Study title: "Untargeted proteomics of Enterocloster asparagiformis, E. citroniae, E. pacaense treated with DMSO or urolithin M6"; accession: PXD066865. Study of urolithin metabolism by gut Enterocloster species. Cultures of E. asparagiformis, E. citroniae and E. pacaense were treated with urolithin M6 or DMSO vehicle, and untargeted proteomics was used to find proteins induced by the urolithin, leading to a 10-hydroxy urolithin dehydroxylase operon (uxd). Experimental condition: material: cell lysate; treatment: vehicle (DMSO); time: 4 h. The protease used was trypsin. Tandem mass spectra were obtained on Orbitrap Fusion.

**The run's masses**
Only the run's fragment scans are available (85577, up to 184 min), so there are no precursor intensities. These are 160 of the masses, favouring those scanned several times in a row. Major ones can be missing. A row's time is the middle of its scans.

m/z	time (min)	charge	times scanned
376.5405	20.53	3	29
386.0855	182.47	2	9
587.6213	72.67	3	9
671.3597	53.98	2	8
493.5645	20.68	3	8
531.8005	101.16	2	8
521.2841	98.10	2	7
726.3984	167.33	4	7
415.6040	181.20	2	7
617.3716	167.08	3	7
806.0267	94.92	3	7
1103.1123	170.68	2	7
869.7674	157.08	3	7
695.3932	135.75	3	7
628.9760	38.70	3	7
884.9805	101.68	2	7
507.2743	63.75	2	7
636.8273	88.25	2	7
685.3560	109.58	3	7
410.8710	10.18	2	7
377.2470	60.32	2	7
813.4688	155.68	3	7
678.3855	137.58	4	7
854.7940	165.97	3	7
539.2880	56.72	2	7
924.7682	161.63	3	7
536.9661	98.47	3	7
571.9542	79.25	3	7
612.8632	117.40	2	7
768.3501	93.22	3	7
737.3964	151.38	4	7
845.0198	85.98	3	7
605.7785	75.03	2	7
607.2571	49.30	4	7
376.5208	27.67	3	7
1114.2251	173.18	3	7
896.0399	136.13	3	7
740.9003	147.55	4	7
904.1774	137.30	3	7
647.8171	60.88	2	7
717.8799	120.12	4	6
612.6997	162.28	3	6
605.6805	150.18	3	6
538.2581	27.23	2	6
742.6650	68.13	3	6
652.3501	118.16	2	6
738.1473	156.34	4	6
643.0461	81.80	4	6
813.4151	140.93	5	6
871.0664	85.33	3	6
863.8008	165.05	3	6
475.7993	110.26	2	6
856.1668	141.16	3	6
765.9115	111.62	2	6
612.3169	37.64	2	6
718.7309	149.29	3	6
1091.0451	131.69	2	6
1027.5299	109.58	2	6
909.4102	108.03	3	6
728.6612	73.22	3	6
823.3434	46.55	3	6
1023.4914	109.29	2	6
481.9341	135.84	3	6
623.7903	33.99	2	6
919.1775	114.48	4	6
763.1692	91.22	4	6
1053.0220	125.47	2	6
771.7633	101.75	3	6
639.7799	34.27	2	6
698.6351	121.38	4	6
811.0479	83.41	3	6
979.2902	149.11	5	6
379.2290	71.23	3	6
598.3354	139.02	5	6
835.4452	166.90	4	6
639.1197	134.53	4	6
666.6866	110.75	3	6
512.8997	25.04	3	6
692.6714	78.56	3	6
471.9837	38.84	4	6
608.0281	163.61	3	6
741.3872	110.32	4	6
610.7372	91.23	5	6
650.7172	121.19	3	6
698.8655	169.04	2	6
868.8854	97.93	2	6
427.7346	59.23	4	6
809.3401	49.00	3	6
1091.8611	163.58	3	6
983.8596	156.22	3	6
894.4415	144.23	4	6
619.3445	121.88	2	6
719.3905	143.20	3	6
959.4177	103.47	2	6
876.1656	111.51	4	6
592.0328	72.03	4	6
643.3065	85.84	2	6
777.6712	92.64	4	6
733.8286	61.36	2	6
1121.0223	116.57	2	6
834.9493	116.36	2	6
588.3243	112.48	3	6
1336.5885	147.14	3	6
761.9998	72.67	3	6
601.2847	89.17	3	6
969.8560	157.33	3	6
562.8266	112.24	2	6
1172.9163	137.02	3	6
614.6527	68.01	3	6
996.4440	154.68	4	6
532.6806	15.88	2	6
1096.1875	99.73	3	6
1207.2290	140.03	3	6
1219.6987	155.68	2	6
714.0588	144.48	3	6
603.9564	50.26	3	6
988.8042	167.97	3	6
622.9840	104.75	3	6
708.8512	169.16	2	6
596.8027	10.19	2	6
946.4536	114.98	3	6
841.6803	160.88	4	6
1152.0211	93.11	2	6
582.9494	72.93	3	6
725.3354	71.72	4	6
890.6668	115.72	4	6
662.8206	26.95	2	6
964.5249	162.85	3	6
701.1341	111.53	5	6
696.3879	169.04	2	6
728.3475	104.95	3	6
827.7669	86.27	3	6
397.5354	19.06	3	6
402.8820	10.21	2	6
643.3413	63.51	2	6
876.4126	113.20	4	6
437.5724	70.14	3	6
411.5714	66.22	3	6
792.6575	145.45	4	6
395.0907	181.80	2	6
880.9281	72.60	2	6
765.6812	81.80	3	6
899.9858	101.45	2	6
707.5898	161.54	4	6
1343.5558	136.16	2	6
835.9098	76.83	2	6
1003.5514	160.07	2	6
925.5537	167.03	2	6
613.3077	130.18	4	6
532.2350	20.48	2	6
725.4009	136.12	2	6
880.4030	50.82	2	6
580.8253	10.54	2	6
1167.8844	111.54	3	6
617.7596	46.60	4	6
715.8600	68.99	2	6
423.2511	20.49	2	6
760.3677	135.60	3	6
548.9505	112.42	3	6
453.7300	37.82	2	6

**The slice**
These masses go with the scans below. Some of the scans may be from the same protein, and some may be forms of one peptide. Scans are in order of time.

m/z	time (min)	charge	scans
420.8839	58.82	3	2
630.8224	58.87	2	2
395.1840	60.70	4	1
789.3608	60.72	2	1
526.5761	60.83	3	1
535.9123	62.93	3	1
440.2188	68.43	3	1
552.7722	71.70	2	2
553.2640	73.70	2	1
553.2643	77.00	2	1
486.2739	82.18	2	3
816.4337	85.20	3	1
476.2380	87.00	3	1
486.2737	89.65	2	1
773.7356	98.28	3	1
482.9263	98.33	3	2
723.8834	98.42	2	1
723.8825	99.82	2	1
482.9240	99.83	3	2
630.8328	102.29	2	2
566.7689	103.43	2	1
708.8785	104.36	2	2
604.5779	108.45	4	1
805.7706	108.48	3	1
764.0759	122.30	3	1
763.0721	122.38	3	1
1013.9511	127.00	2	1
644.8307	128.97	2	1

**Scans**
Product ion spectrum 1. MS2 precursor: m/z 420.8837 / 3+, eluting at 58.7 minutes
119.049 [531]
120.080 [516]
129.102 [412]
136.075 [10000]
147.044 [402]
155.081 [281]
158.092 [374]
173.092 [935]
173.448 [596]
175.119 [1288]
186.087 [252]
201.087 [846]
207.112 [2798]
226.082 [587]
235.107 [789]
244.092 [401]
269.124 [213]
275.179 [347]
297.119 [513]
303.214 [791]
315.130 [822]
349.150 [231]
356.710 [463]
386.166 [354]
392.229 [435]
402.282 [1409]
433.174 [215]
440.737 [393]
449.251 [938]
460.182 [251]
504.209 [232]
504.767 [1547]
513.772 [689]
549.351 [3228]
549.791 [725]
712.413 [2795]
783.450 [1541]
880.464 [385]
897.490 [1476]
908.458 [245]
Putative peptide: YAENAYFVKR
Reliability: 0.99
Competing matches: none close
Protein: Tryptophanase (ABID13_005285, A0A3E2VBV3, Enterocloster citroniae)
Peak identities:
ion	m/z
y1	175.119
y2	303.214
y3	402.282
y4	549.351
y4++	275.179
y5	712.413
y5++	356.710
y6	783.450
y6++	392.229
y7	897.490
y7++	449.251
y8++	513.772
b2	235.107
y1-NH3	158.092
y7-NH3	880.464
y7-NH3++	440.737
y8-H2O++	504.767
b4-H2O	460.182
a2	207.112
internal AE-CO	173.092
internal NA	186.087
internal AE	201.087
internal EN-H2O	226.082
internal EN	244.092
internal AEN-H2O	297.119
internal AEN	315.130
internal NAY	349.150
internal AENA	386.166
imm(F)	120.080
imm(Y)	136.075

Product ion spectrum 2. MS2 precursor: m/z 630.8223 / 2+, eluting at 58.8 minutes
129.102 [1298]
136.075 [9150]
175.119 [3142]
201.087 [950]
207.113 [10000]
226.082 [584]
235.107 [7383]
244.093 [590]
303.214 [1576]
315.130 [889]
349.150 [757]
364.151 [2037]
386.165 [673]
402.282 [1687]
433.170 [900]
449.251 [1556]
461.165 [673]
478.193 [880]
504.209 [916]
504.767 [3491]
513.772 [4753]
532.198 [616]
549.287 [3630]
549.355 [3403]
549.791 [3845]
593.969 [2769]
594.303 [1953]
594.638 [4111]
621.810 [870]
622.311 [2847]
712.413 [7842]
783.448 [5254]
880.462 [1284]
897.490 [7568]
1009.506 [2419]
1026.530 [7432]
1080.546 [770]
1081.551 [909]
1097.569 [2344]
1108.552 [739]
Same neutral mass as scan 1, in a different charge state and at about the same time. The peaks in common include that scan's y2, y3, y4, y5, y6, y7, y7++ and y8++.
Putative peptide: YAENAYFVKR
Reliability: 0.99
Competing matches: none close
Protein: Tryptophanase (ABID13_005285, A0A3E2VBV3, Enterocloster citroniae)
Peak identities:
ion	m/z
y1	175.119
y2	303.214
y3	402.282
y4	549.355
y5	712.413
y6	783.448
y7	897.490
y7++	449.251
y8	1026.530
y8++	513.772
y9	1097.569
y9++	549.287
b2	235.107
b3	364.151
b4	478.193
y7-NH3	880.462
y8-NH3	1009.506
y8-H2O++	504.767
y9-NH3	1080.546
b4-NH3	461.165
b5-NH3	532.198
a2	207.113
precursor-H2O++	621.810
precursor-NH3++	622.311
internal AE	201.087
internal EN-H2O	226.082
internal EN	244.093
internal AEN	315.130
internal NAY	349.150
internal AENA	386.165
imm(Y)	136.075
y9++ iso1	549.791
y9-NH3 iso1	1081.551

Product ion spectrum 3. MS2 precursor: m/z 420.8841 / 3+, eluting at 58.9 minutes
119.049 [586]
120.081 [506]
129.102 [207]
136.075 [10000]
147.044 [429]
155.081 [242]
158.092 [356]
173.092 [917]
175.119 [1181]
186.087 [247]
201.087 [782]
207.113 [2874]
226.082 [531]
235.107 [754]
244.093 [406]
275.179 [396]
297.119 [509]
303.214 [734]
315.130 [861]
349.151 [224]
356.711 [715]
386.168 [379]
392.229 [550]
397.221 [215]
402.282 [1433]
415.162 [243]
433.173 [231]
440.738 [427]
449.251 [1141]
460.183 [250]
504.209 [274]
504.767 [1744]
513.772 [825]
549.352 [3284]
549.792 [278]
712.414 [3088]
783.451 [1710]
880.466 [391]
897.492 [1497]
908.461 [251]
The same neutral mass as scan 2, in a different charge state and at about the same time. Recurring here: scan 2's y2, y3, y4, y5, y6, y7, y7++ and y8++.
Putative peptide: YAENAYFVKR
Reliability: 0.99
Competing matches: none close
Protein: Tryptophanase (ABID13_005285, A0A3E2VBV3, Enterocloster citroniae)
Peak identities:
ion	m/z
y1	175.119
y2	303.214
y3	402.282
y4	549.352
y4++	275.179
y5	712.414
y5++	356.711
y6	783.451
y6++	392.229
y7	897.492
y7++	449.251
y8++	513.772
b2	235.107
y1-NH3	158.092
y7-NH3	880.466
y7-NH3++	440.738
y8-H2O++	504.767
b4-H2O	460.183
a2	207.113
internal AE-CO	173.092
internal NA	186.087
internal AE	201.087
internal EN-H2O	226.082
internal EN	244.093
internal AEN-H2O	297.119
internal AEN	315.130
internal NAY	349.151
internal AENA	386.168
imm(F)	120.081
imm(Y)	136.075

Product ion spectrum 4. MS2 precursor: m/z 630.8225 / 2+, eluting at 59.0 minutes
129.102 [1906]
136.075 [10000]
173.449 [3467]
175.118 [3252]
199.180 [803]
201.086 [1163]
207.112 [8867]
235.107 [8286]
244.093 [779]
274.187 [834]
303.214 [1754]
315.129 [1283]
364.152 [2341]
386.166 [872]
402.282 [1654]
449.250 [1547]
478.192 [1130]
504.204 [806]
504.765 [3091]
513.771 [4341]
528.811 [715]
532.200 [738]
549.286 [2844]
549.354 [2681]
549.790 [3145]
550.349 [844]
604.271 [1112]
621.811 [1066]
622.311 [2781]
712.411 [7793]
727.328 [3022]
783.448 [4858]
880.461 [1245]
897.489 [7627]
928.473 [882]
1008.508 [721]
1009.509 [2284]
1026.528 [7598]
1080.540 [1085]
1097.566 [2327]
Same neutral mass as scan 3, in a different charge state and at about the same time. Recurring here: scan 3's y2, y3, y4, y5, y6, y7, y7++ and y8++.
Putative peptide: YAENAYFVKR
Reliability: 0.99
Competing matches: none close
Protein: Tryptophanase (ABID13_005285, A0A3E2VBV3, Enterocloster citroniae)
Peak identities:
ion	m/z
y1	175.118
y2	303.214
y3	402.282
y4	549.354
y5	712.411
y6	783.448
y7	897.489
y7++	449.250
y8	1026.528
y8++	513.771
y9	1097.566
y9++	549.286
b2	235.107
b3	364.152
b4	478.192
y7-NH3	880.461
y8-NH3	1009.509
y8-H2O++	504.765
y9-NH3	1080.540
b5-NH3	532.200
a2	207.112
precursor-H2O++	621.811
precursor-NH3++	622.311
internal AE	201.086
internal EN	244.093
internal AEN	315.129
internal AENA	386.166
imm(Y)	136.075
y9++ iso1	549.790

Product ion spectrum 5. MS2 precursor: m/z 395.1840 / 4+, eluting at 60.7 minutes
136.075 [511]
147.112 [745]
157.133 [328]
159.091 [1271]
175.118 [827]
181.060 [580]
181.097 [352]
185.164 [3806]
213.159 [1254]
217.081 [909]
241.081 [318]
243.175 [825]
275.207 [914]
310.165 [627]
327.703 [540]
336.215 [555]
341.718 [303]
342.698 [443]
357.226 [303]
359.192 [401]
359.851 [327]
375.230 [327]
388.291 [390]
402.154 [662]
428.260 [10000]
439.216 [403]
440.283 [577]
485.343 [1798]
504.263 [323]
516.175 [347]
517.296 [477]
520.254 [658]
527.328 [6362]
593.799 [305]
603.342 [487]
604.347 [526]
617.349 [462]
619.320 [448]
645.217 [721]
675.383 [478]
Putative peptide: DEEEC[+58.0055]KDWPIKK
Reliability: 0.90
Competing matches: none close
Protein: Tryptophanase (ABID13_005285, A0A3E2VBV3, Enterocloster citroniae)
Peak identities:
ion	m/z
y1	147.112
y2	275.207
y3	388.291
y4	485.343
y4++	243.175
y5++	336.215
y8+++	359.192
y5-NH3++	327.703
y9-H2O++	593.799
a2	217.081
imm(W)	159.091

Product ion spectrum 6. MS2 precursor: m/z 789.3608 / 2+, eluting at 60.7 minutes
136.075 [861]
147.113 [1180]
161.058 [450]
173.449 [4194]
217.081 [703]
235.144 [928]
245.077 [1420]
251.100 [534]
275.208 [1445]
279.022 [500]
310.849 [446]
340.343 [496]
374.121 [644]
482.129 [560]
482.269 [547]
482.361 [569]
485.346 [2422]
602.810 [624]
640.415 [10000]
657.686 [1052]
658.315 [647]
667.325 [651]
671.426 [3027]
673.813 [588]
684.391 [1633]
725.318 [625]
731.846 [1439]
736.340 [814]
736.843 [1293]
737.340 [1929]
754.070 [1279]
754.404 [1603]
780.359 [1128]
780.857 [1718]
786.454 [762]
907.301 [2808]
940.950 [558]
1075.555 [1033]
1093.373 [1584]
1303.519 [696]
The same neutral mass as scan 5, in a different charge state and at about the same time. Recurring here: that scan's y1, y2 and y4.
Putative peptide: DEEEC[+58.0055]KDWPIKK
Reliability: 0.90
Competing matches: none close
Protein: Tryptophanase (ABID13_005285, A0A3E2VBV3, Enterocloster citroniae)
Peak identities:
ion	m/z
y1	147.113
y2	275.208
y4	485.346
y5	671.426
y6	786.454
y8	1075.555
y9++	602.810
y10++	667.325
y11++	731.846
b2	245.077
b3	374.121
b7	907.301
b8	1093.373
b10	1303.519
y10-H2O++	658.315
a2	217.081
precursor-H2O++	780.359
precursor-NH3++	780.857

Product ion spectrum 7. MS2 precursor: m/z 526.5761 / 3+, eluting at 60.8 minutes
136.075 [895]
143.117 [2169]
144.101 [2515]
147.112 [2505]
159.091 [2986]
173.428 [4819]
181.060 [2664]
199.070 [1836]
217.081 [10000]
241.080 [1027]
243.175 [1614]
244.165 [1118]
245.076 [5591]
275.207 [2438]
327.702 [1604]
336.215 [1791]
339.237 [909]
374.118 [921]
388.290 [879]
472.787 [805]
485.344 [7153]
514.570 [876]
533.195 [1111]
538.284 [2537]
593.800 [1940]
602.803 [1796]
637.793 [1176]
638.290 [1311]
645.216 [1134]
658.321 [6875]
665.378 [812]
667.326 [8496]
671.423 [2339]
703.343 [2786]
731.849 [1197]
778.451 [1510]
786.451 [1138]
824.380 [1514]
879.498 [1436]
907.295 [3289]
Same neutral mass as scan 5, in a different charge state and at about the same time. Shared peaks include scan 5's y1, y2, y3, y4, y4++ and y5++.
Putative peptide: DEEEC[+58.0055]KDWPIKK
Reliability: 0.90
Competing matches: none close
Protein: Tryptophanase (ABID13_005285, A0A3E2VBV3, Enterocloster citroniae)
Peak identities:
ion	m/z
y1	147.112
y2	275.207
y3	388.290
y4	485.344
y4++	243.175
y5	671.423
y5++	336.215
y6	786.451
y8++	538.284
y9++	602.803
y10++	667.326
y11++	731.849
b2	245.076
b3	374.118
b7	907.295
y5-NH3++	327.702
y9-H2O++	593.800
y10-H2O++	658.321
a2	217.081
internal PIK	339.237
imm(W)	159.091

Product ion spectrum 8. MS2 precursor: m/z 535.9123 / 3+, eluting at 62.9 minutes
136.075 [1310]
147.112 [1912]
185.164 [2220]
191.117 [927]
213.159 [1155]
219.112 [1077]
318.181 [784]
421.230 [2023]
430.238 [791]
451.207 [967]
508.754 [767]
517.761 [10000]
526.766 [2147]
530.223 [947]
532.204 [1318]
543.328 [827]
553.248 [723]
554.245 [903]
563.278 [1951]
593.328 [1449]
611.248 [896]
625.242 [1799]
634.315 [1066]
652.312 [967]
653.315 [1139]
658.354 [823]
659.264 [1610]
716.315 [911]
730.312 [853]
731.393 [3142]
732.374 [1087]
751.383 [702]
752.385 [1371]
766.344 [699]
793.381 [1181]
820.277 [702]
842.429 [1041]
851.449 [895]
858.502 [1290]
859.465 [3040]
Putative peptide: RDEEEC[+58.0055]KDWPIK
Reliability: 0.90
Competing matches: none close
Protein: Tryptophanase (ABID13_005285, A0A3E2VBV3, Enterocloster citroniae)
Peak identities:
ion	m/z
y1	147.112
y4	543.328
y5	658.354
b4	530.223
b5	659.264
b6	820.277
b8++	532.204
b9++	625.242
b11++	730.312
y11-H2O++	716.315

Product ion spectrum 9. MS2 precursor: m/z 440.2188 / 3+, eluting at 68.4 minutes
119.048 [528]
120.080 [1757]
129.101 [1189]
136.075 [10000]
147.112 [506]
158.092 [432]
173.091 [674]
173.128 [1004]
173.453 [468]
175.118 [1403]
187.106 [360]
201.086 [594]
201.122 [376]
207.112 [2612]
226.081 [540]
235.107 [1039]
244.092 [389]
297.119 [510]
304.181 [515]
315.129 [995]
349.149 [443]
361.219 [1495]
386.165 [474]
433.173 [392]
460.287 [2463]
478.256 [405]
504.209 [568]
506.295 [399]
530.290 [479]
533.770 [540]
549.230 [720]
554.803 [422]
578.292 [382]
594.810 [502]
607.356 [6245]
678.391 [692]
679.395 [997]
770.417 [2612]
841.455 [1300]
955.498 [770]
Relative to scan 3, the neutral mass is about 58.00 Da heavier. The peaks in common include scan 3's b2 and y1. Shifted by that mass, divided by the ion's charge: that scan's y2 to 361.219, y3 to 460.287, y4 to 607.356, y4++ to 304.181, y5 to 770.417.
Putative peptide: YAENAYFVK(+58.01)R
Reliability: 0.75
Competing matches: none close
Protein: Tryptophanase (ABID13_005285, A0A3E2VBV3, Enterocloster citroniae), if the peptide is right
Peak identities:
ion	m/z
y1	175.118
y2	361.219
y3	460.287
y4	607.356
y4++	304.181
y5	770.417
y6	841.455
y7	955.498
y7++	478.256
y9++	578.292
b2	235.107
b5	549.230
y1-NH3	158.092
y8-H2O++	533.770
a2	207.112
internal AE-CO	173.091
internal AE	201.086
internal EN-H2O	226.081
internal EN	244.092
internal AEN-H2O	297.119
internal AEN	315.129
internal NAY	349.149
internal AENA	386.165
imm(F)	120.080
imm(Y)	136.075

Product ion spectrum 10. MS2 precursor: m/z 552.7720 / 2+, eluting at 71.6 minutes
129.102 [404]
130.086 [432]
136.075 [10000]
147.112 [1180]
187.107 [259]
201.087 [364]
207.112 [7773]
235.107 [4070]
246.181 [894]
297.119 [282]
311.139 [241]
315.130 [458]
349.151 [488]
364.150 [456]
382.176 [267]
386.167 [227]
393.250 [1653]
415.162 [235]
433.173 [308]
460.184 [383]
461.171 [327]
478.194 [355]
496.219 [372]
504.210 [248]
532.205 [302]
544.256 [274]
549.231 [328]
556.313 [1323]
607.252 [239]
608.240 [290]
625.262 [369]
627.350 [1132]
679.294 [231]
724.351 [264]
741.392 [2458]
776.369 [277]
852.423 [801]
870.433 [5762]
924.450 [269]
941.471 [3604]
Relative to scan 1, this peptide measures about 156.10 Da lighter. Recurring here: scan 1's b2. Moved by the same mass: that scan's y2 to 147.112 (y1 here), y3 to 246.181 (y2 here), y4 to 393.250 (y3 here), y5 to 556.313 (y4 here), y6 to 627.350 (y5 here).
Putative peptide: YAENAYFVK
Reliability: 0.99
Competing matches: none close
Protein: Tryptophanase (ABID13_005285, A0A3E2VBV3, Enterocloster citroniae)
Peak identities:
ion	m/z
y1	147.112
y2	246.181
y3	393.250
y4	556.313
y5	627.350
y6	741.392
y7	870.433
y8	941.471
b2	235.107
b3	364.150
b4	478.194
b5	549.231
y1-H2O	129.102
y1-NH3	130.086
y7-H2O	852.423
y8-NH3	924.450
b4-H2O	460.184
b4-NH3	461.171
b5-NH3	532.205
a2	207.112
precursor-NH3++	544.256
internal AE	201.087
internal AEN-H2O	297.119
internal YF	311.139
internal AEN	315.130
internal NAY	349.151
internal AYF	382.176
internal AENA	386.167
internal NAYF	496.219
imm(Y)	136.075

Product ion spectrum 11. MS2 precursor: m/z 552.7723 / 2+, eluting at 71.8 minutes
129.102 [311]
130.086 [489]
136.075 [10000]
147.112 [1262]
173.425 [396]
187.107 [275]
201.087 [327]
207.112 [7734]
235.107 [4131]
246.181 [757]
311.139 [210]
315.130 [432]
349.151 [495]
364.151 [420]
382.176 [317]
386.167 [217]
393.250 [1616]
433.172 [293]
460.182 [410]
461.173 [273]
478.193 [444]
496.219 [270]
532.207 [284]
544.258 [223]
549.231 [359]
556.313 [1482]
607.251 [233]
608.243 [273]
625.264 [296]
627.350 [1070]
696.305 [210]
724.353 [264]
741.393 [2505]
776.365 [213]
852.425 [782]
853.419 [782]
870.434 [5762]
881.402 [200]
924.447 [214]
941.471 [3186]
Same precursor as scan 10 and at about the same time. The peaks in common include scan 10's y1, y2, y3, y4, y5, y6, y7 and y8.
Putative peptide: YAENAYFVK
Reliability: 0.99
Competing matches: none close
Protein: Tryptophanase (ABID13_005285, A0A3E2VBV3, Enterocloster citroniae)
Peak identities:
ion	m/z
y1	147.112
y2	246.181
y3	393.250
y4	556.313
y5	627.350
y6	741.393
y7	870.434
y8	941.471
b2	235.107
b3	364.151
b4	478.193
b5	549.231
y1-H2O	129.102
y1-NH3	130.086
y7-H2O	852.425
y8-NH3	924.447
b4-H2O	460.182
b5-NH3	532.207
a2	207.112
precursor-NH3++	544.258
internal AE	201.087
internal YF	311.139
internal AEN	315.130
internal NAY	349.151
internal AYF	382.176
internal AENA	386.167
internal NAYF	496.219
imm(Y)	136.075

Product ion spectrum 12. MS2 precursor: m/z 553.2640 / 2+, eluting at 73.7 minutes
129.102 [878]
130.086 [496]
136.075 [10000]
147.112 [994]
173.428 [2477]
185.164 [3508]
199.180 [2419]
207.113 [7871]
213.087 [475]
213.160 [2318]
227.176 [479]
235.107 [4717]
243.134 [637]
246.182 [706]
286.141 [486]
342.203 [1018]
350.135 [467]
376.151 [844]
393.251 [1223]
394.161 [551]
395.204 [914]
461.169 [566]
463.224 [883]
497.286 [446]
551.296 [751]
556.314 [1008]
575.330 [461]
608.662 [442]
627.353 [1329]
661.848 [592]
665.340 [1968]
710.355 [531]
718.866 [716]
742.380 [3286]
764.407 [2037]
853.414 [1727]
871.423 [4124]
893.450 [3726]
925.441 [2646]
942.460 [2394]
Relative to scan 11, the neutral mass is about 0.98 Da heavier. Shared peaks include scan 11's b2, y1, y2, y3, y4 and y5. Moved by the same mass: scan 11's y6 to 742.380, y7 to 871.423, y8 to 942.460.
Putative peptide: YAEN(+0.98)AYFVK
Reliability: 0.99
Competing matches: none close
Protein: Tryptophanase (ABID13_005285, A0A3E2VBV3, Enterocloster citroniae)
Peak identities:
ion	m/z
y1	147.112
y2	246.182
y3	393.251
y4	556.314
y5	627.353
y6	742.380
y7	871.423
y8	942.460
b2	235.107
y1-H2O	129.102
y1-NH3	130.086
y7-H2O	853.414
y8-NH3	925.441
y8-NH3++	463.224
b4-H2O	461.169
a2	207.113
internal N(+0.98)AY	350.135
imm(Y)	136.075

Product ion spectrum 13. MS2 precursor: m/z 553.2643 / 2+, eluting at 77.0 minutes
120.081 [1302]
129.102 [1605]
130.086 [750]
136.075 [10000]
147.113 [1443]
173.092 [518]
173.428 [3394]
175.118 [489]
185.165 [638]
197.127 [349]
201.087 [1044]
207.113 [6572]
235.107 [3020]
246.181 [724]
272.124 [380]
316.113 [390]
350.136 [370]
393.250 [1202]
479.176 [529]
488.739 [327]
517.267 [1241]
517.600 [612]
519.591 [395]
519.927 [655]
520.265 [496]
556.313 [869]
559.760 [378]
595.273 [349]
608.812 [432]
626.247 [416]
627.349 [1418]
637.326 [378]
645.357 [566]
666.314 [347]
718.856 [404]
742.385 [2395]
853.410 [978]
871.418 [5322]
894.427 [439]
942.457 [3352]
The same precursor as scan 12, but 3 min later. Shared peaks include that scan's b2, y1, y2, y3, y4, y5, y7 and y8.
Putative peptide: YAEN(+0.98)AYFVK
Reliability: 0.99
Competing matches: none close
Protein: Tryptophanase (ABID13_005285, A0A3E2VBV3, Enterocloster citroniae)
Peak identities:
ion	m/z
y1	147.113
y2	246.181
y3	393.250
y4	556.313
y5	627.349
y7	871.418
y8	942.457
b2	235.107
b4	479.176
y1-H2O	129.102
y1-NH3	130.086
y7-H2O	853.410
a2	207.113
internal AE-CO	173.092
internal AE	201.087
internal AEN(+0.98)	316.113
internal N(+0.98)AY	350.136
imm(F)	120.081
imm(Y)	136.075

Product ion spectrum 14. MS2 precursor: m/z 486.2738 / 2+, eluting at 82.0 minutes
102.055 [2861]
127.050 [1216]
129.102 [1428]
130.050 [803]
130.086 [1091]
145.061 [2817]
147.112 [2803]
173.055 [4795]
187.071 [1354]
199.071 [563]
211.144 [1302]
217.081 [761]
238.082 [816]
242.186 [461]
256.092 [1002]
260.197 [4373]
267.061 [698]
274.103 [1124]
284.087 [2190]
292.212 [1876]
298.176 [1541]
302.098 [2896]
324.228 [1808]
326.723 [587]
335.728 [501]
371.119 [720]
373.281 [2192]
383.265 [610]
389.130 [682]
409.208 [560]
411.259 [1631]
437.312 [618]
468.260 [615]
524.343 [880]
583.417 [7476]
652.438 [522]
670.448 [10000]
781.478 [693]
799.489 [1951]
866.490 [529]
Putative peptide: DGESPLILK
Reliability: 0.99
Competing matches: none close
Protein: Tryptophanase (ABID13_005285, A0A3E2VBV3, Enterocloster citroniae)
Peak identities:
ion	m/z
y1	147.112
y2	260.197
y3	373.281
y5	583.417
y5++	292.212
y6	670.448
y6++	335.728
y7	799.489
b2	173.055
b3	302.098
b4	389.130
y1-H2O	129.102
y1-NH3	130.086
y2-H2O	242.186
y6-H2O	652.438
y6-H2O++	326.723
y7-H2O	781.478
b3-H2O	284.087
b4-H2O	371.119
a2	145.061
a3	274.103
internal GE	187.071
internal ES-H2O	199.071
internal PL	211.144
internal ES	217.081
internal SPL	298.176
internal PLI	324.228
internal SPLI	411.259
internal PLIL	437.312
imm(E)	102.055

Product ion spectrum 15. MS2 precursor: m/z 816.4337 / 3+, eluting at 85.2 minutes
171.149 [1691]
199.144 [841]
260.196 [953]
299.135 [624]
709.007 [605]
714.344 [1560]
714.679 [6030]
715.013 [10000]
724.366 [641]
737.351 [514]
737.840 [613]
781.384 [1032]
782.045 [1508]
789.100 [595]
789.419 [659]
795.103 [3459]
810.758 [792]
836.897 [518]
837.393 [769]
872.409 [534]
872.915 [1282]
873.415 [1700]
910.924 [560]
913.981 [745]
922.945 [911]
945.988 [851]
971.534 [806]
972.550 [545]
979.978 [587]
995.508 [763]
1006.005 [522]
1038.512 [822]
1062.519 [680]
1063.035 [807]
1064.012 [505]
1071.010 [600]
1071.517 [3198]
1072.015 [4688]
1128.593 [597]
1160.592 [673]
Putative peptide: KDTIVNM(+15.99)GGM(+15.99)IGVKDGESPLILK
Reliability: 0.60
Competing matches: none close
Protein: Tryptophanase (ABID13_005285, A0A3E2VBV3, Enterocloster citroniae), if the peptide is right
Peak identities:
ion	m/z
y2	260.196
y9	971.534
y18++	945.988
y19++	995.508
y18-CH4SO++	913.981
precursor-CH4SO+++	795.103
precursor-NH3+++	810.758

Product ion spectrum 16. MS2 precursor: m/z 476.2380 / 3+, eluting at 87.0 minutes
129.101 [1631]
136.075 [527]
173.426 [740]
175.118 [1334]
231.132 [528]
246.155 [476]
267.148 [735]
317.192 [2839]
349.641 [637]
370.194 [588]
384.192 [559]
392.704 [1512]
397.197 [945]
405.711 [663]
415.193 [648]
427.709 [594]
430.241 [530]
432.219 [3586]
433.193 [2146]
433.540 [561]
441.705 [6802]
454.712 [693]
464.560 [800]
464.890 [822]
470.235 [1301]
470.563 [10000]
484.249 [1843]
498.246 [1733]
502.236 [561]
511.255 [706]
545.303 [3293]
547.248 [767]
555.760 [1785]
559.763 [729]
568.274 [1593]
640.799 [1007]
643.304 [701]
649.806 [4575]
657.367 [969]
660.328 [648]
Putative peptide: KYNIPLDIDAAR with a calcium ion in place of two protons (+37.947 Da); the site is not settled
Reliability: 0.90
Competing matches: none close
Protein: Tryptophanase (ABID13_005285, A0A3E2VBV3, Enterocloster citroniae)
Peak identities:
ion	m/z
y1	175.118
y2	246.155
y3	317.192
y4	432.219
y5	545.303
y6++	349.641
y8++	454.712
y9++	511.255
y10++	568.274
y11++	649.806
y11+++	433.540
b7++	441.705
b8++	498.246
b9++	555.760
y4-NH3	415.193
y10-NH3++	559.763
y11-H2O++	640.799
b7-NH3++	433.193
b9-NH3++	547.248
precursor-H2O+++	470.235
precursor-NH3+++	470.563
imm(Y)	136.075

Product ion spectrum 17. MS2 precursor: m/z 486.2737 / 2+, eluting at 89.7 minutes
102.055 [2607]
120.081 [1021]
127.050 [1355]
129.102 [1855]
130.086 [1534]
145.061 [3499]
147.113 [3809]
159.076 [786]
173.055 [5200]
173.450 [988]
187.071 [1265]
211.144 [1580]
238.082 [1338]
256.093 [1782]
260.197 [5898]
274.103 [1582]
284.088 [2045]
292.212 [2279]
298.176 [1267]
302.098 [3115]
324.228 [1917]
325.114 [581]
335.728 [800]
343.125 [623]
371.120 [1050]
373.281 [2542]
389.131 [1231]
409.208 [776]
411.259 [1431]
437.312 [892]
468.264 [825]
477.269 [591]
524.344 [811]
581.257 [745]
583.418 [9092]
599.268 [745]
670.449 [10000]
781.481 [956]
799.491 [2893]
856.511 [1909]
Same precursor as scan 14, but 8 min later. The peaks in common include that scan's y1, y2, y3, y5, y5++, y6, y6++ and y7.
Putative peptide: DGESPLILK
Reliability: 0.99
Competing matches: none close
Protein: Tryptophanase (ABID13_005285, A0A3E2VBV3, Enterocloster citroniae)
Peak identities:
ion	m/z
y1	147.113
y2	260.197
y3	373.281
y5	583.418
y5++	292.212
y6	670.449
y6++	335.728
y7	799.491
y8	856.511
b2	173.055
b3	302.098
b4	389.131
b6	599.268
y1-H2O	129.102
y1-NH3	130.086
y7-H2O	781.481
b3-H2O	284.088
b4-H2O	371.120
b6-H2O	581.257
a2	145.061
a3	274.103
precursor-H2O++	477.269
internal GE-CO	159.076
internal GE	187.071
internal PL	211.144
internal SPL	298.176
internal PLI	324.228
internal SPLI	411.259
internal PLIL	437.312
imm(E)	102.055

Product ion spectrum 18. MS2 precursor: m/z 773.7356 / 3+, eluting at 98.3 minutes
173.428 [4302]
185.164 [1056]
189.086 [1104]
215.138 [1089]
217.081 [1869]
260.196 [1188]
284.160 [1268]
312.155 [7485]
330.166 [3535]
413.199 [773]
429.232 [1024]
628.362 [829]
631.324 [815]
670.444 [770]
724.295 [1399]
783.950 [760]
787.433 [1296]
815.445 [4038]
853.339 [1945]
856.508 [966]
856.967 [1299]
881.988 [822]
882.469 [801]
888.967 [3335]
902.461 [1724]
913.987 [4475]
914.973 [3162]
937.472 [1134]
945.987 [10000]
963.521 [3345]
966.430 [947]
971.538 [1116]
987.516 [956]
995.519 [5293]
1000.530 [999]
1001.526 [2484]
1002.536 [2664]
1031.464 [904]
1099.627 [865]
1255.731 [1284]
Against scan 17, this peptide measures about 1347.65 Da heavier. Shared peaks include that scan's y2, y6 and y8.
Putative peptide: DTIVNM(+15.99)GGM(+15.99)IGVKDGESPLILK
Reliability: 0.99
Competing matches: none close
Protein: Tryptophanase (ABID13_005285, A0A3E2VBV3, Enterocloster citroniae)
Peak identities:
ion	m/z
y2	260.196
y6	670.444
y8	856.508
y9	971.538
y10	1099.627
y12	1255.731
y12++	628.362
y16++	815.445
y17++	888.967
y18++	945.987
y19++	995.519
b2	217.081
b3	330.166
b4	429.232
y17-CH4SO++	856.967
y18-CH4SO++	913.987
y18-NH3++	937.472
y19-CH4SO++	963.521
b3-H2O	312.155
a2	189.086
internal TI	215.138

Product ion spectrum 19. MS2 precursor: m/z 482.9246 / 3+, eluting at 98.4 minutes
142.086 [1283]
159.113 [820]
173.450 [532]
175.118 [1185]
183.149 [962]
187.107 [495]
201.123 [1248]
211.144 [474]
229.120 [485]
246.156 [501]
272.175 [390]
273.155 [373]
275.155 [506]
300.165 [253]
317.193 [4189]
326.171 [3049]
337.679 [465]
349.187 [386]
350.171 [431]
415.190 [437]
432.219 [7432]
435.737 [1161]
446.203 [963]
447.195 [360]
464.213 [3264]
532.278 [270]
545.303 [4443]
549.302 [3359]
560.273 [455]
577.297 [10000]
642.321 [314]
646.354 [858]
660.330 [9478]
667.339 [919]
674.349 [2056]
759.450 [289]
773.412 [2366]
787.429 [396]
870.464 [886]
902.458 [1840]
Against scan 16, the neutral mass is about 20.06 Da heavier. The peaks in common include that scan's y1, y2, y3, y4 and y5.
Putative peptide: K(+58.01)YNIPLDIDAAR
Reliability: 0.75
Competing matches: none close
Protein: Tryptophanase (ABID13_005285, A0A3E2VBV3, Enterocloster citroniae), if the peptide is right
Peak identities:
ion	m/z
y1	175.118
y2	246.156
y3	317.193
y4	432.219
y5	545.303
y5++	273.155
y6	660.330
y7	773.412
y8	870.464
y8++	435.737
y10++	549.302
b2	350.171
b3	464.213
b4	577.297
b5	674.349
b5++	337.679
b6	787.429
b7	902.458
y3-NH3	300.165
y4-NH3	415.190
y6-H2O	642.321
b3-H2O	446.203
b4-NH3	560.273
a1	159.113
a5	646.354
internal IP-CO	183.149
internal LD-CO	201.123
internal IP	211.144
internal LD	229.120
internal PLD	326.171

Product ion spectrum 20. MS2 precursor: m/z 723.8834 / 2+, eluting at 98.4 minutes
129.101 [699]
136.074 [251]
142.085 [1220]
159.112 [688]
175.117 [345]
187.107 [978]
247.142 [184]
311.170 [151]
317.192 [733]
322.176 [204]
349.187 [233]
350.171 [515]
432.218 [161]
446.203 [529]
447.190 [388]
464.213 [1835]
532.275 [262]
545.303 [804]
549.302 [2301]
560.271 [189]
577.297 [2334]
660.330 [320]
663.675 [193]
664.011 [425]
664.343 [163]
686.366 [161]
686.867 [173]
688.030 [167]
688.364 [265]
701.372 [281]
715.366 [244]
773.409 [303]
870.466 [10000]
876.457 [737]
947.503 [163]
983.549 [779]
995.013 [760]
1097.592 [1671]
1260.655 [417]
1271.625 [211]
Relative to scan 16, the neutral mass is about 20.06 Da heavier. The peaks in common include scan 16's y1, y3, y4 and y5.
Putative peptide: K(+58.01)YNIPLDIDAAR
Reliability: 0.75
Competing matches: none close
Protein: Tryptophanase (ABID13_005285, A0A3E2VBV3, Enterocloster citroniae), if the peptide is right
Peak identities:
ion	m/z
y1	175.117
y3	317.192
y4	432.218
y5	545.303
y6	660.330
y7	773.409
y8	870.466
y9	983.549
y10	1097.592
y10++	549.302
y11	1260.655
b2	350.171
b3	464.213
b4	577.297
b3-H2O	446.203
b3-NH3	447.190
b4-NH3	560.271
a1	159.112
a2	322.176
precursor-NH3++	715.366
imm(Y)	136.074

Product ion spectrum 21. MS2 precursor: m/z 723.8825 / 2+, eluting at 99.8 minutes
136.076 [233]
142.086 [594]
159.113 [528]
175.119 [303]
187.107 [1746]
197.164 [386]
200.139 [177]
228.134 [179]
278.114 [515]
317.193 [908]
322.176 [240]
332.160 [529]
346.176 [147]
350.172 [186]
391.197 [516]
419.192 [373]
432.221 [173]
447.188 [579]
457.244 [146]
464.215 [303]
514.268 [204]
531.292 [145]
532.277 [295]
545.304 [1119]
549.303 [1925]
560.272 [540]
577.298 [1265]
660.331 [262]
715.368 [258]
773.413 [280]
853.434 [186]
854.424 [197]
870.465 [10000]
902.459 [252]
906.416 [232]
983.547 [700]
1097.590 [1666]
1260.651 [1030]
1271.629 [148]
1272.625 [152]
Against scan 16, this peptide measures about 20.06 Da heavier. Recurring here: scan 16's y1, y3, y4 and y5.
Putative peptide: K(+58.01)YNIPLDIDAAR
Reliability: 0.75
Competing matches: none close
Protein: Tryptophanase (ABID13_005285, A0A3E2VBV3, Enterocloster citroniae), if the peptide is right
Peak identities:
ion	m/z
y1	175.119
y3	317.193
y4	432.221
y5	545.304
y6	660.331
y7	773.413
y8	870.465
y9	983.547
y10	1097.590
y10++	549.303
y11	1260.651
b2	350.172
b3	464.215
b4	577.298
b7	902.459
y8-NH3	853.434
b2-H2O	332.160
b3-NH3	447.188
b4-NH3	560.272
a1	159.113
a2	322.176
precursor-NH3++	715.368
internal NI-CO	200.139
internal NI	228.134
internal YN	278.114
internal YNI	391.197
imm(Y)	136.076

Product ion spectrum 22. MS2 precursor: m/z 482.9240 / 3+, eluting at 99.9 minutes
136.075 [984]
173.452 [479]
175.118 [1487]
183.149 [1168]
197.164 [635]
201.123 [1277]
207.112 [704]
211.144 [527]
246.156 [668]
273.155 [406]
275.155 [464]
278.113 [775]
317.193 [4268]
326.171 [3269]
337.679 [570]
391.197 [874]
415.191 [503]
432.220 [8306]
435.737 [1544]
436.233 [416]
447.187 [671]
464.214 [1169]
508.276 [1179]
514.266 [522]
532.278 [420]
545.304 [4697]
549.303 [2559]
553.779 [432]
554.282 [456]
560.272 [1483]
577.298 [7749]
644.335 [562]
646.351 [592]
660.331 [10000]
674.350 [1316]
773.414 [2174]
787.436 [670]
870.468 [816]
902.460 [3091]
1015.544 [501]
Compared with scan 16, the neutral mass is about 20.06 Da heavier. Recurring here: that scan's y1, y2, y3, y4 and y5. Shifted by that mass, divided by the ion's charge: scan 16's b8++ to 508.276.
Putative peptide: K(+58.01)YNIPLDIDAAR
Reliability: 0.70
Competing matches: none close
Protein: Tryptophanase (ABID13_005285, A0A3E2VBV3, Enterocloster citroniae), if the peptide is right
Peak identities:
ion	m/z
y1	175.118
y2	246.156
y3	317.193
y4	432.220
y5	545.304
y5++	273.155
y6	660.331
y7	773.414
y8	870.468
y8++	435.737
y10++	549.303
b3	464.214
b4	577.298
b5	674.350
b5++	337.679
b6	787.436
b7	902.460
b8	1015.544
b8++	508.276
y4-NH3	415.191
b3-NH3	447.187
b4-NH3	560.272
internal IP-CO	183.149
internal IP	211.144
internal YN	278.113
internal PLD	326.171
internal YNI	391.197
internal PLDID	554.282
imm(Y)	136.075

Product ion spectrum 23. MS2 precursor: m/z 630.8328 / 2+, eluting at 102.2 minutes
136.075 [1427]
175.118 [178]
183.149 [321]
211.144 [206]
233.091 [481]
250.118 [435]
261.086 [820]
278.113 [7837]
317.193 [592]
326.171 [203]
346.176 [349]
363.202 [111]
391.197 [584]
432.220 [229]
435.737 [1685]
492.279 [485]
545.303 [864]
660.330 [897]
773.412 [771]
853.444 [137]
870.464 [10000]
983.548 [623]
Compared with scan 16, this peptide measures about 166.04 Da lighter. Recurring here: that scan's y1, y3, y4 and y5.
Putative peptide: YNIPLDIDAAR
Reliability: 0.99
Competing matches: none close
Protein: Tryptophanase (ABID13_005285, A0A3E2VBV3, Enterocloster citroniae)
Peak identities:
ion	m/z
y1	175.118
y3	317.193
y4	432.220
y5	545.303
y6	660.330
y7	773.412
y8	870.464
y8++	435.737
y9	983.548
y9++	492.279
b2	278.113
b3	391.197
y8-NH3	853.444
b2-NH3	261.086
a2	250.118
a3	363.202
internal IP-CO	183.149
internal IP	211.144
internal PLD	326.171
imm(Y)	136.075

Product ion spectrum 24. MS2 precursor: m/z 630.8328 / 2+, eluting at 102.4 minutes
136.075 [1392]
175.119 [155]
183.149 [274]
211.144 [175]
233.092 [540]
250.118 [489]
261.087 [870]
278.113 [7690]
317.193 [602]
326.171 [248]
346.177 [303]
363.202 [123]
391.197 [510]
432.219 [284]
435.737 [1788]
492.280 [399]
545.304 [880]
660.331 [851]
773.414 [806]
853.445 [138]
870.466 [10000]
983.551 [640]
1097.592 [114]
Same precursor as scan 23 and at about the same time. The peaks in common include scan 23's y4, y5, y6, y7, y8, y8++, y9 and y9++.
Putative peptide: YNIPLDIDAAR
Reliability: 0.99
Competing matches: none close
Protein: Tryptophanase (ABID13_005285, A0A3E2VBV3, Enterocloster citroniae)
Peak identities:
ion	m/z
y1	175.119
y3	317.193
y4	432.219
y5	545.304
y6	660.331
y7	773.414
y8	870.466
y8++	435.737
y9	983.551
y9++	492.280
y10	1097.592
b2	278.113
b3	391.197
y8-NH3	853.445
b2-NH3	261.087
a2	250.118
a3	363.202
internal IP-CO	183.149
internal IP	211.144
internal PLD	326.171
imm(Y)	136.075

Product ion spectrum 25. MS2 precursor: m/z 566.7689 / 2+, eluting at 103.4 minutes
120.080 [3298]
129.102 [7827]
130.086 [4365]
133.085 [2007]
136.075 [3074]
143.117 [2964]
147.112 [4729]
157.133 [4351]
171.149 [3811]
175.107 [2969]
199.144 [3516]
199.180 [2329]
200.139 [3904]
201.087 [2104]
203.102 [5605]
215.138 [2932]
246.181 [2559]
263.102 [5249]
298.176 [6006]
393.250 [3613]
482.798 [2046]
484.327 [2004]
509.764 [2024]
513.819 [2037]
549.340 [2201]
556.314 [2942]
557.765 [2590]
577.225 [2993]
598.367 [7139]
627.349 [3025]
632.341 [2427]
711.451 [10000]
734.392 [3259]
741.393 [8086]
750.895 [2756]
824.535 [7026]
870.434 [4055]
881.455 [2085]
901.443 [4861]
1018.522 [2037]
Compared with scan 11, this peptide measures about 27.99 Da heavier. The peaks in common include that scan's y1, y2, y3, y4, y5, y6 and y7. Shifted by that mass: scan 11's b2 to 263.102, b5 to 577.225.
Putative peptide: (+27.99)-YAENAYFVK
Reliability: 0.85
Competing matches: none close
Protein: Tryptophanase (ABID13_005285, A0A3E2VBV3, Enterocloster citroniae)
Peak identities:
ion	m/z
y1	147.112
y2	246.181
y3	393.250
y4	556.314
y5	627.349
y6	741.393
y7	870.434
b2	263.102
b5	577.225
y1-H2O	129.102
y1-NH3	130.086
precursor-H2O++	557.765
imm(F)	120.080
imm(Y)	136.075

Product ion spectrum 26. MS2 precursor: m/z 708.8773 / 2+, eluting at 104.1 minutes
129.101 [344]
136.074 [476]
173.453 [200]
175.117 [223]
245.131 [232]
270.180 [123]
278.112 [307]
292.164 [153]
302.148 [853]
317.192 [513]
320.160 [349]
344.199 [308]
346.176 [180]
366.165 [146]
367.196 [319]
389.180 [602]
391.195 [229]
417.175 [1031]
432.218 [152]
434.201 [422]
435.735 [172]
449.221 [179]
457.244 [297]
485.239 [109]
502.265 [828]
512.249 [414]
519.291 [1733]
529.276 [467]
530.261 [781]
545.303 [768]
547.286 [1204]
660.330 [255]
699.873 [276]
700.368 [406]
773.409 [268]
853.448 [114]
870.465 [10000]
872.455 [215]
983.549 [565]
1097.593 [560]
Against scan 16, the neutral mass is about 9.95 Da lighter. Recurring here: that scan's y1, y3, y4 and y5.
Putative peptide: (+27.99)-KYNIPLDIDAAR
Reliability: 0.75
Competing matches: none close
Protein: Tryptophanase (ABID13_005285, A0A3E2VBV3, Enterocloster citroniae), if the peptide is right
Peak identities:
ion	m/z
y1	175.117
y3	317.192
y4	432.218
y5	545.303
y6	660.330
y7	773.409
y8	870.465
y8++	435.735
y9	983.549
y10	1097.593
b2	320.160
b3	434.201
b4	547.286
b7	872.455
b2-H2O	302.148
b3-NH3	417.175
b4-H2O	529.276
b4-NH3	530.261
a1	129.101
a2	292.164
a4	519.291
precursor-H2O++	699.873
precursor-NH3++	700.368
internal YN	278.112
internal YNI	391.195
imm(Y)	136.074

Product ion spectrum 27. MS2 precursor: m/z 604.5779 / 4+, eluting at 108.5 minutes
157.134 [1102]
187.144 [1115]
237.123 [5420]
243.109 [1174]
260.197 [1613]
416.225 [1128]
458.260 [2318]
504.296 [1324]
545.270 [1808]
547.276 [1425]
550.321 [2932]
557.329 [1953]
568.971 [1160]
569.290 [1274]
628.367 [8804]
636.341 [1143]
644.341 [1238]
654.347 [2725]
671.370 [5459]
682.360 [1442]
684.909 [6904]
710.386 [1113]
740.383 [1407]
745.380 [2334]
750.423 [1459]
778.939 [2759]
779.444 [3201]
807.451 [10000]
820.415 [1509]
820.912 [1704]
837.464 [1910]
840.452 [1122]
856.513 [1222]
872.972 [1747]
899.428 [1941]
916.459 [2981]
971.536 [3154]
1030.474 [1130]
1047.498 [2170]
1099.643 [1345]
Relative to scan 18, this peptide measures about 96.10 Da heavier. The peaks in common include scan 18's y2, y8, y9, y10 and y12++.
Putative peptide: KDTIVNMGGMIGVKDGESPLILK
Reliability: 0.99
Competing matches: none close
Protein: Tryptophanase (ABID13_005285, A0A3E2VBV3, Enterocloster citroniae)
Peak identities:
ion	m/z
y2	260.197
y3++	187.144
y8	856.513
y9	971.536
y10	1099.643
y10++	550.321
y12++	628.367
y13++	684.909
y14++	750.423
y15++	778.939
y16++	807.451
y17++	872.972
b4	458.260
b5	557.329
b6	671.370
b9	916.459
b10	1047.498
b6-NH3	654.347
b9-NH3	899.428
b10-NH3	1030.474
y15++ iso1	779.444

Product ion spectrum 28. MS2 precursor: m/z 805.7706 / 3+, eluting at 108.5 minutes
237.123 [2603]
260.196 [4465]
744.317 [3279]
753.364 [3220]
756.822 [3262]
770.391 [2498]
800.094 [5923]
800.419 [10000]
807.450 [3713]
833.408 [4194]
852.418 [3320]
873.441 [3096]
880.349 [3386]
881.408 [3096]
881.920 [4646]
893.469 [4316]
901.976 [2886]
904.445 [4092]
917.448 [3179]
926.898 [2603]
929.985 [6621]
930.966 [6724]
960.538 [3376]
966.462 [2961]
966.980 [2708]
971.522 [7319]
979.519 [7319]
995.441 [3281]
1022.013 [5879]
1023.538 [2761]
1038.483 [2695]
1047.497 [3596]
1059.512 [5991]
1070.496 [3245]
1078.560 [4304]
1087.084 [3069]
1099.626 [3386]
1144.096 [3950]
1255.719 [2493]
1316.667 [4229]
Same neutral mass as scan 27, in a different charge state and at about the same time. Shared peaks include scan 27's b10, y2, y9, y10 and y16++.
Putative peptide: KDTIVNMGGMIGVKDGESPLILK
Reliability: 0.99
Competing matches: none close
Protein: Tryptophanase (ABID13_005285, A0A3E2VBV3, Enterocloster citroniae)
Peak identities:
ion	m/z
y2	260.196
y9	971.522
y10	1099.626
y12	1255.719
y16++	807.450
y18++	929.985
y19++	979.519
y22++	1144.096
b10	1047.497
b13	1316.667
b17++	873.441
b20++	1022.013
b21++	1078.560
precursor-NH3+++	800.094

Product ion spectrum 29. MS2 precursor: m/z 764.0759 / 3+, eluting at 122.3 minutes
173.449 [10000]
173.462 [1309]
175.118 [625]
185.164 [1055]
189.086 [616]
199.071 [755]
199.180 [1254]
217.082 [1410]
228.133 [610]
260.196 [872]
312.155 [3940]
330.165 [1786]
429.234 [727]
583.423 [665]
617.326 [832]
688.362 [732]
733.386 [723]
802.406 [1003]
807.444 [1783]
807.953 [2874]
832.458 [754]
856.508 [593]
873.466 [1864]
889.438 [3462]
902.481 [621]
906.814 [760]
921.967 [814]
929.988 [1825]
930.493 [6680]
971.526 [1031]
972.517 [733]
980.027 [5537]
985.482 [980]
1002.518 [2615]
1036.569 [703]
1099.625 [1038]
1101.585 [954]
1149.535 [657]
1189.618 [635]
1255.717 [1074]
Putative peptide: DTIVNMGGMIGVKDGESPLILK via the M+3 peak
Reliability: 0.90
Competing matches: none close
Protein: Tryptophanase (ABID13_005285, A0A3E2VBV3, Enterocloster citroniae)
Peak identities:
ion	m/z
y2	260.196
y5	583.423
y8	856.508
y9	971.526
y10	1099.625
y12	1255.717
y16++	807.444
y18++	929.988
b2	217.082
b3	330.165
b4	429.234
b2-H2O	199.071
b3-H2O	312.155
a2	189.086
y16++ iso1	807.953
y18++ iso1	930.493

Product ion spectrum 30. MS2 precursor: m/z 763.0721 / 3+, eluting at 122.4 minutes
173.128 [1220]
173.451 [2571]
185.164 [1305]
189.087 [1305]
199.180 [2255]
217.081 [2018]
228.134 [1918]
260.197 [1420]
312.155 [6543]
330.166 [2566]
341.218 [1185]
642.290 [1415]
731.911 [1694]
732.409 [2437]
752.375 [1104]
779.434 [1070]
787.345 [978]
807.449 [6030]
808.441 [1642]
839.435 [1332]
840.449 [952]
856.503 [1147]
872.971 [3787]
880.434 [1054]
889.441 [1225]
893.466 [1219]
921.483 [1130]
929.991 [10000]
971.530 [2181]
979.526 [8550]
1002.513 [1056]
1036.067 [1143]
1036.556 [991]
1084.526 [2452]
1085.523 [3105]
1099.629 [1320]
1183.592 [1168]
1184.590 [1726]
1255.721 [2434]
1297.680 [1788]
Relative to scan 18, this peptide measures about 31.99 Da lighter. The peaks in common include scan 18's b2, b3, y2, y10 and y12. Moved by the same mass, divided by the ion's charge: scan 18's y17++ to 872.971, y18++ to 929.991, y19++ to 979.526.
Putative peptide: DTIVNMGGMIGVKDGESPLILK
Reliability: 0.90
Competing matches: none close
Protein: Tryptophanase (ABID13_005285, A0A3E2VBV3, Enterocloster citroniae)
Peak identities:
ion	m/z
y2	260.197
y10	1099.629
y12	1255.721
y16++	807.449
y17++	872.971
y18++	929.991
y19++	979.526
y20++	1036.067
b2	217.081
b3	330.166
y18-NH3++	921.483
b3-H2O	312.155
a2	189.087

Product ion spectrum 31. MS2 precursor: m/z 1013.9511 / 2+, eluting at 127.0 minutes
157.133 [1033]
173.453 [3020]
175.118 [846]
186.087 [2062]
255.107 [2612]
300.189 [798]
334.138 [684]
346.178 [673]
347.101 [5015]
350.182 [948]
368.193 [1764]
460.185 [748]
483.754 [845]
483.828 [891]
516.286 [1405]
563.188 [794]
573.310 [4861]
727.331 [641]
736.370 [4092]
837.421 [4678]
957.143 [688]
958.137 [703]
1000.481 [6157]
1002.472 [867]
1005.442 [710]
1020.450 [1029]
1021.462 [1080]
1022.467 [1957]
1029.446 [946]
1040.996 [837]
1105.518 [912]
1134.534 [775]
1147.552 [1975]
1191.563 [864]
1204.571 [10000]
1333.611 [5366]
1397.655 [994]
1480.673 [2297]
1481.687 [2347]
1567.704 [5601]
Putative peptide: ANC[+58.0055]ISFEGFYTYGGLNGR
Reliability: 0.90
Competing matches: none close
Protein: Tryptophanase (ABID13_005285, A0A3E2VBV3, Enterocloster citroniae)
Peak identities:
ion	m/z
y1	175.118
y3	346.178
y5	516.286
y6	573.310
y7	736.370
y8	837.421
y9	1000.481
y10	1147.552
y11	1204.571
y12	1333.611
y13	1480.673
y14	1567.704
b2	186.087
b3	347.101
b4	460.185
precursor-NH3++	1005.442
internal FEG	334.138
y13 iso1	1481.687

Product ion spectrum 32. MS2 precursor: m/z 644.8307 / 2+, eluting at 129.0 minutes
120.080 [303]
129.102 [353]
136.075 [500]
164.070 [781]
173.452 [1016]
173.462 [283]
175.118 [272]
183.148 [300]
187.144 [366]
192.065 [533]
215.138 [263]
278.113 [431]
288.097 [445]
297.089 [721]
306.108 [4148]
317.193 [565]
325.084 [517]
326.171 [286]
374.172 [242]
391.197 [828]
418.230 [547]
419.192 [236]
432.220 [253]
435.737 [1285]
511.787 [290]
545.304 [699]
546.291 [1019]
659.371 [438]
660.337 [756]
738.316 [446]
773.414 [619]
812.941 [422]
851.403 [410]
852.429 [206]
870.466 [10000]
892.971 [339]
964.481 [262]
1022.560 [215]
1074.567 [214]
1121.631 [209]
Relative to scan 23, this peptide measures about 28.00 Da heavier. The peaks in common include that scan's y1, y3, y4, y5, y7, y8 and y8++. Shifted by that mass: that scan's b2 to 306.108, b3 to 419.192.
Putative peptide: (+27.99)-YNIPLDIDAAR
Reliability: 0.85
Competing matches: none close
Protein: Tryptophanase (ABID13_005285, A0A3E2VBV3, Enterocloster citroniae)
Peak identities:
ion	m/z
y1	175.118
y3	317.193
y4	432.220
y5	545.304
y7	773.414
y8	870.466
y8++	435.737
b1	192.065
b2	306.108
b3	419.192
b2-H2O	288.097
a1	164.070
a2	278.113
a3	391.197
internal PLD	326.171
imm(Y)	136.075

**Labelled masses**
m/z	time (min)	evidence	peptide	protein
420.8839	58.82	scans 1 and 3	YAENAYFVKR	Tryptophanase (A0A3E2VBV3)
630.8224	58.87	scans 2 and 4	YAENAYFVKR	Tryptophanase (A0A3E2VBV3)
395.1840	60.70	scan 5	DEEEC[+58.0055]KDWPIKK	Tryptophanase (A0A3E2VBV3)
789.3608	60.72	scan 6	DEEEC[+58.0055]KDWPIKK	Tryptophanase (A0A3E2VBV3)
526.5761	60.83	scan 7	DEEEC[+58.0055]KDWPIKK	Tryptophanase (A0A3E2VBV3)
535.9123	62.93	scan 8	RDEEEC[+58.0055]KDWPIK	Tryptophanase (A0A3E2VBV3)
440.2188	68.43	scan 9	YAENAYFVK(+58.01)R (uncertain)	Tryptophanase (A0A3E2VBV3), if the peptide is right
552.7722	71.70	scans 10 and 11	YAENAYFVK	Tryptophanase (A0A3E2VBV3)
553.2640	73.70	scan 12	YAEN(+0.98)AYFVK	Tryptophanase (A0A3E2VBV3)
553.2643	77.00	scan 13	YAEN(+0.98)AYFVK	Tryptophanase (A0A3E2VBV3)
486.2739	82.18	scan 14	DGESPLILK	Tryptophanase (A0A3E2VBV3)
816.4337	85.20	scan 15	KDTIVNM(+15.99)GGM(+15.99)IGVKDGESPLILK (uncertain)	Tryptophanase (A0A3E2VBV3), if the peptide is right
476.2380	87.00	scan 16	KYNIPLDIDAAR + a calcium ion in place of two protons (+37.947 Da) (site open)	Tryptophanase (A0A3E2VBV3)
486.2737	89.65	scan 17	DGESPLILK	Tryptophanase (A0A3E2VBV3)
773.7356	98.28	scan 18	DTIVNM(+15.99)GGM(+15.99)IGVKDGESPLILK	Tryptophanase (A0A3E2VBV3)
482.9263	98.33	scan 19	K(+58.01)YNIPLDIDAAR (uncertain)	Tryptophanase (A0A3E2VBV3), if the peptide is right
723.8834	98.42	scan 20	K(+58.01)YNIPLDIDAAR (uncertain)	Tryptophanase (A0A3E2VBV3), if the peptide is right
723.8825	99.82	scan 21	K(+58.01)YNIPLDIDAAR (uncertain)	Tryptophanase (A0A3E2VBV3), if the peptide is right
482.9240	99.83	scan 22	K(+58.01)YNIPLDIDAAR (uncertain)	Tryptophanase (A0A3E2VBV3), if the peptide is right
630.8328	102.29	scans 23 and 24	YNIPLDIDAAR	Tryptophanase (A0A3E2VBV3)
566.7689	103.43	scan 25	(+27.99)-YAENAYFVK	Tryptophanase (A0A3E2VBV3)
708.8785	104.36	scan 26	(+27.99)-KYNIPLDIDAAR (uncertain)	Tryptophanase (A0A3E2VBV3), if the peptide is right
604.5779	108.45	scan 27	KDTIVNMGGMIGVKDGESPLILK	Tryptophanase (A0A3E2VBV3)
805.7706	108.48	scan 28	KDTIVNMGGMIGVKDGESPLILK	Tryptophanase (A0A3E2VBV3)
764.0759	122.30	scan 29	DTIVNMGGMIGVKDGESPLILK via the M+3 peak	Tryptophanase (A0A3E2VBV3)
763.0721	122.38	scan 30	DTIVNMGGMIGVKDGESPLILK	Tryptophanase (A0A3E2VBV3)
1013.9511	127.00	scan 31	ANC[+58.0055]ISFEGFYTYGGLNGR	Tryptophanase (A0A3E2VBV3)
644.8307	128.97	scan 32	(+27.99)-YNIPLDIDAAR	Tryptophanase (A0A3E2VBV3)

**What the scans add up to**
- Scans 1, 2, 3, 4, 5, 6, 7, 8, 10, 11, 12, 13, 14, 16, 17, 18, 23, 24, 25, 27, 28, 29, 30, 31 and 32: 10 peptides of Tryptophanase (ABID13_005285, A0A3E2VBV3, Enterocloster citroniae). These scans cover residues 208-241, 259-281 and 284-301 of its 463 residues. Scans 9, 15, 19, 20, 21, 22 and 26 may belong here too.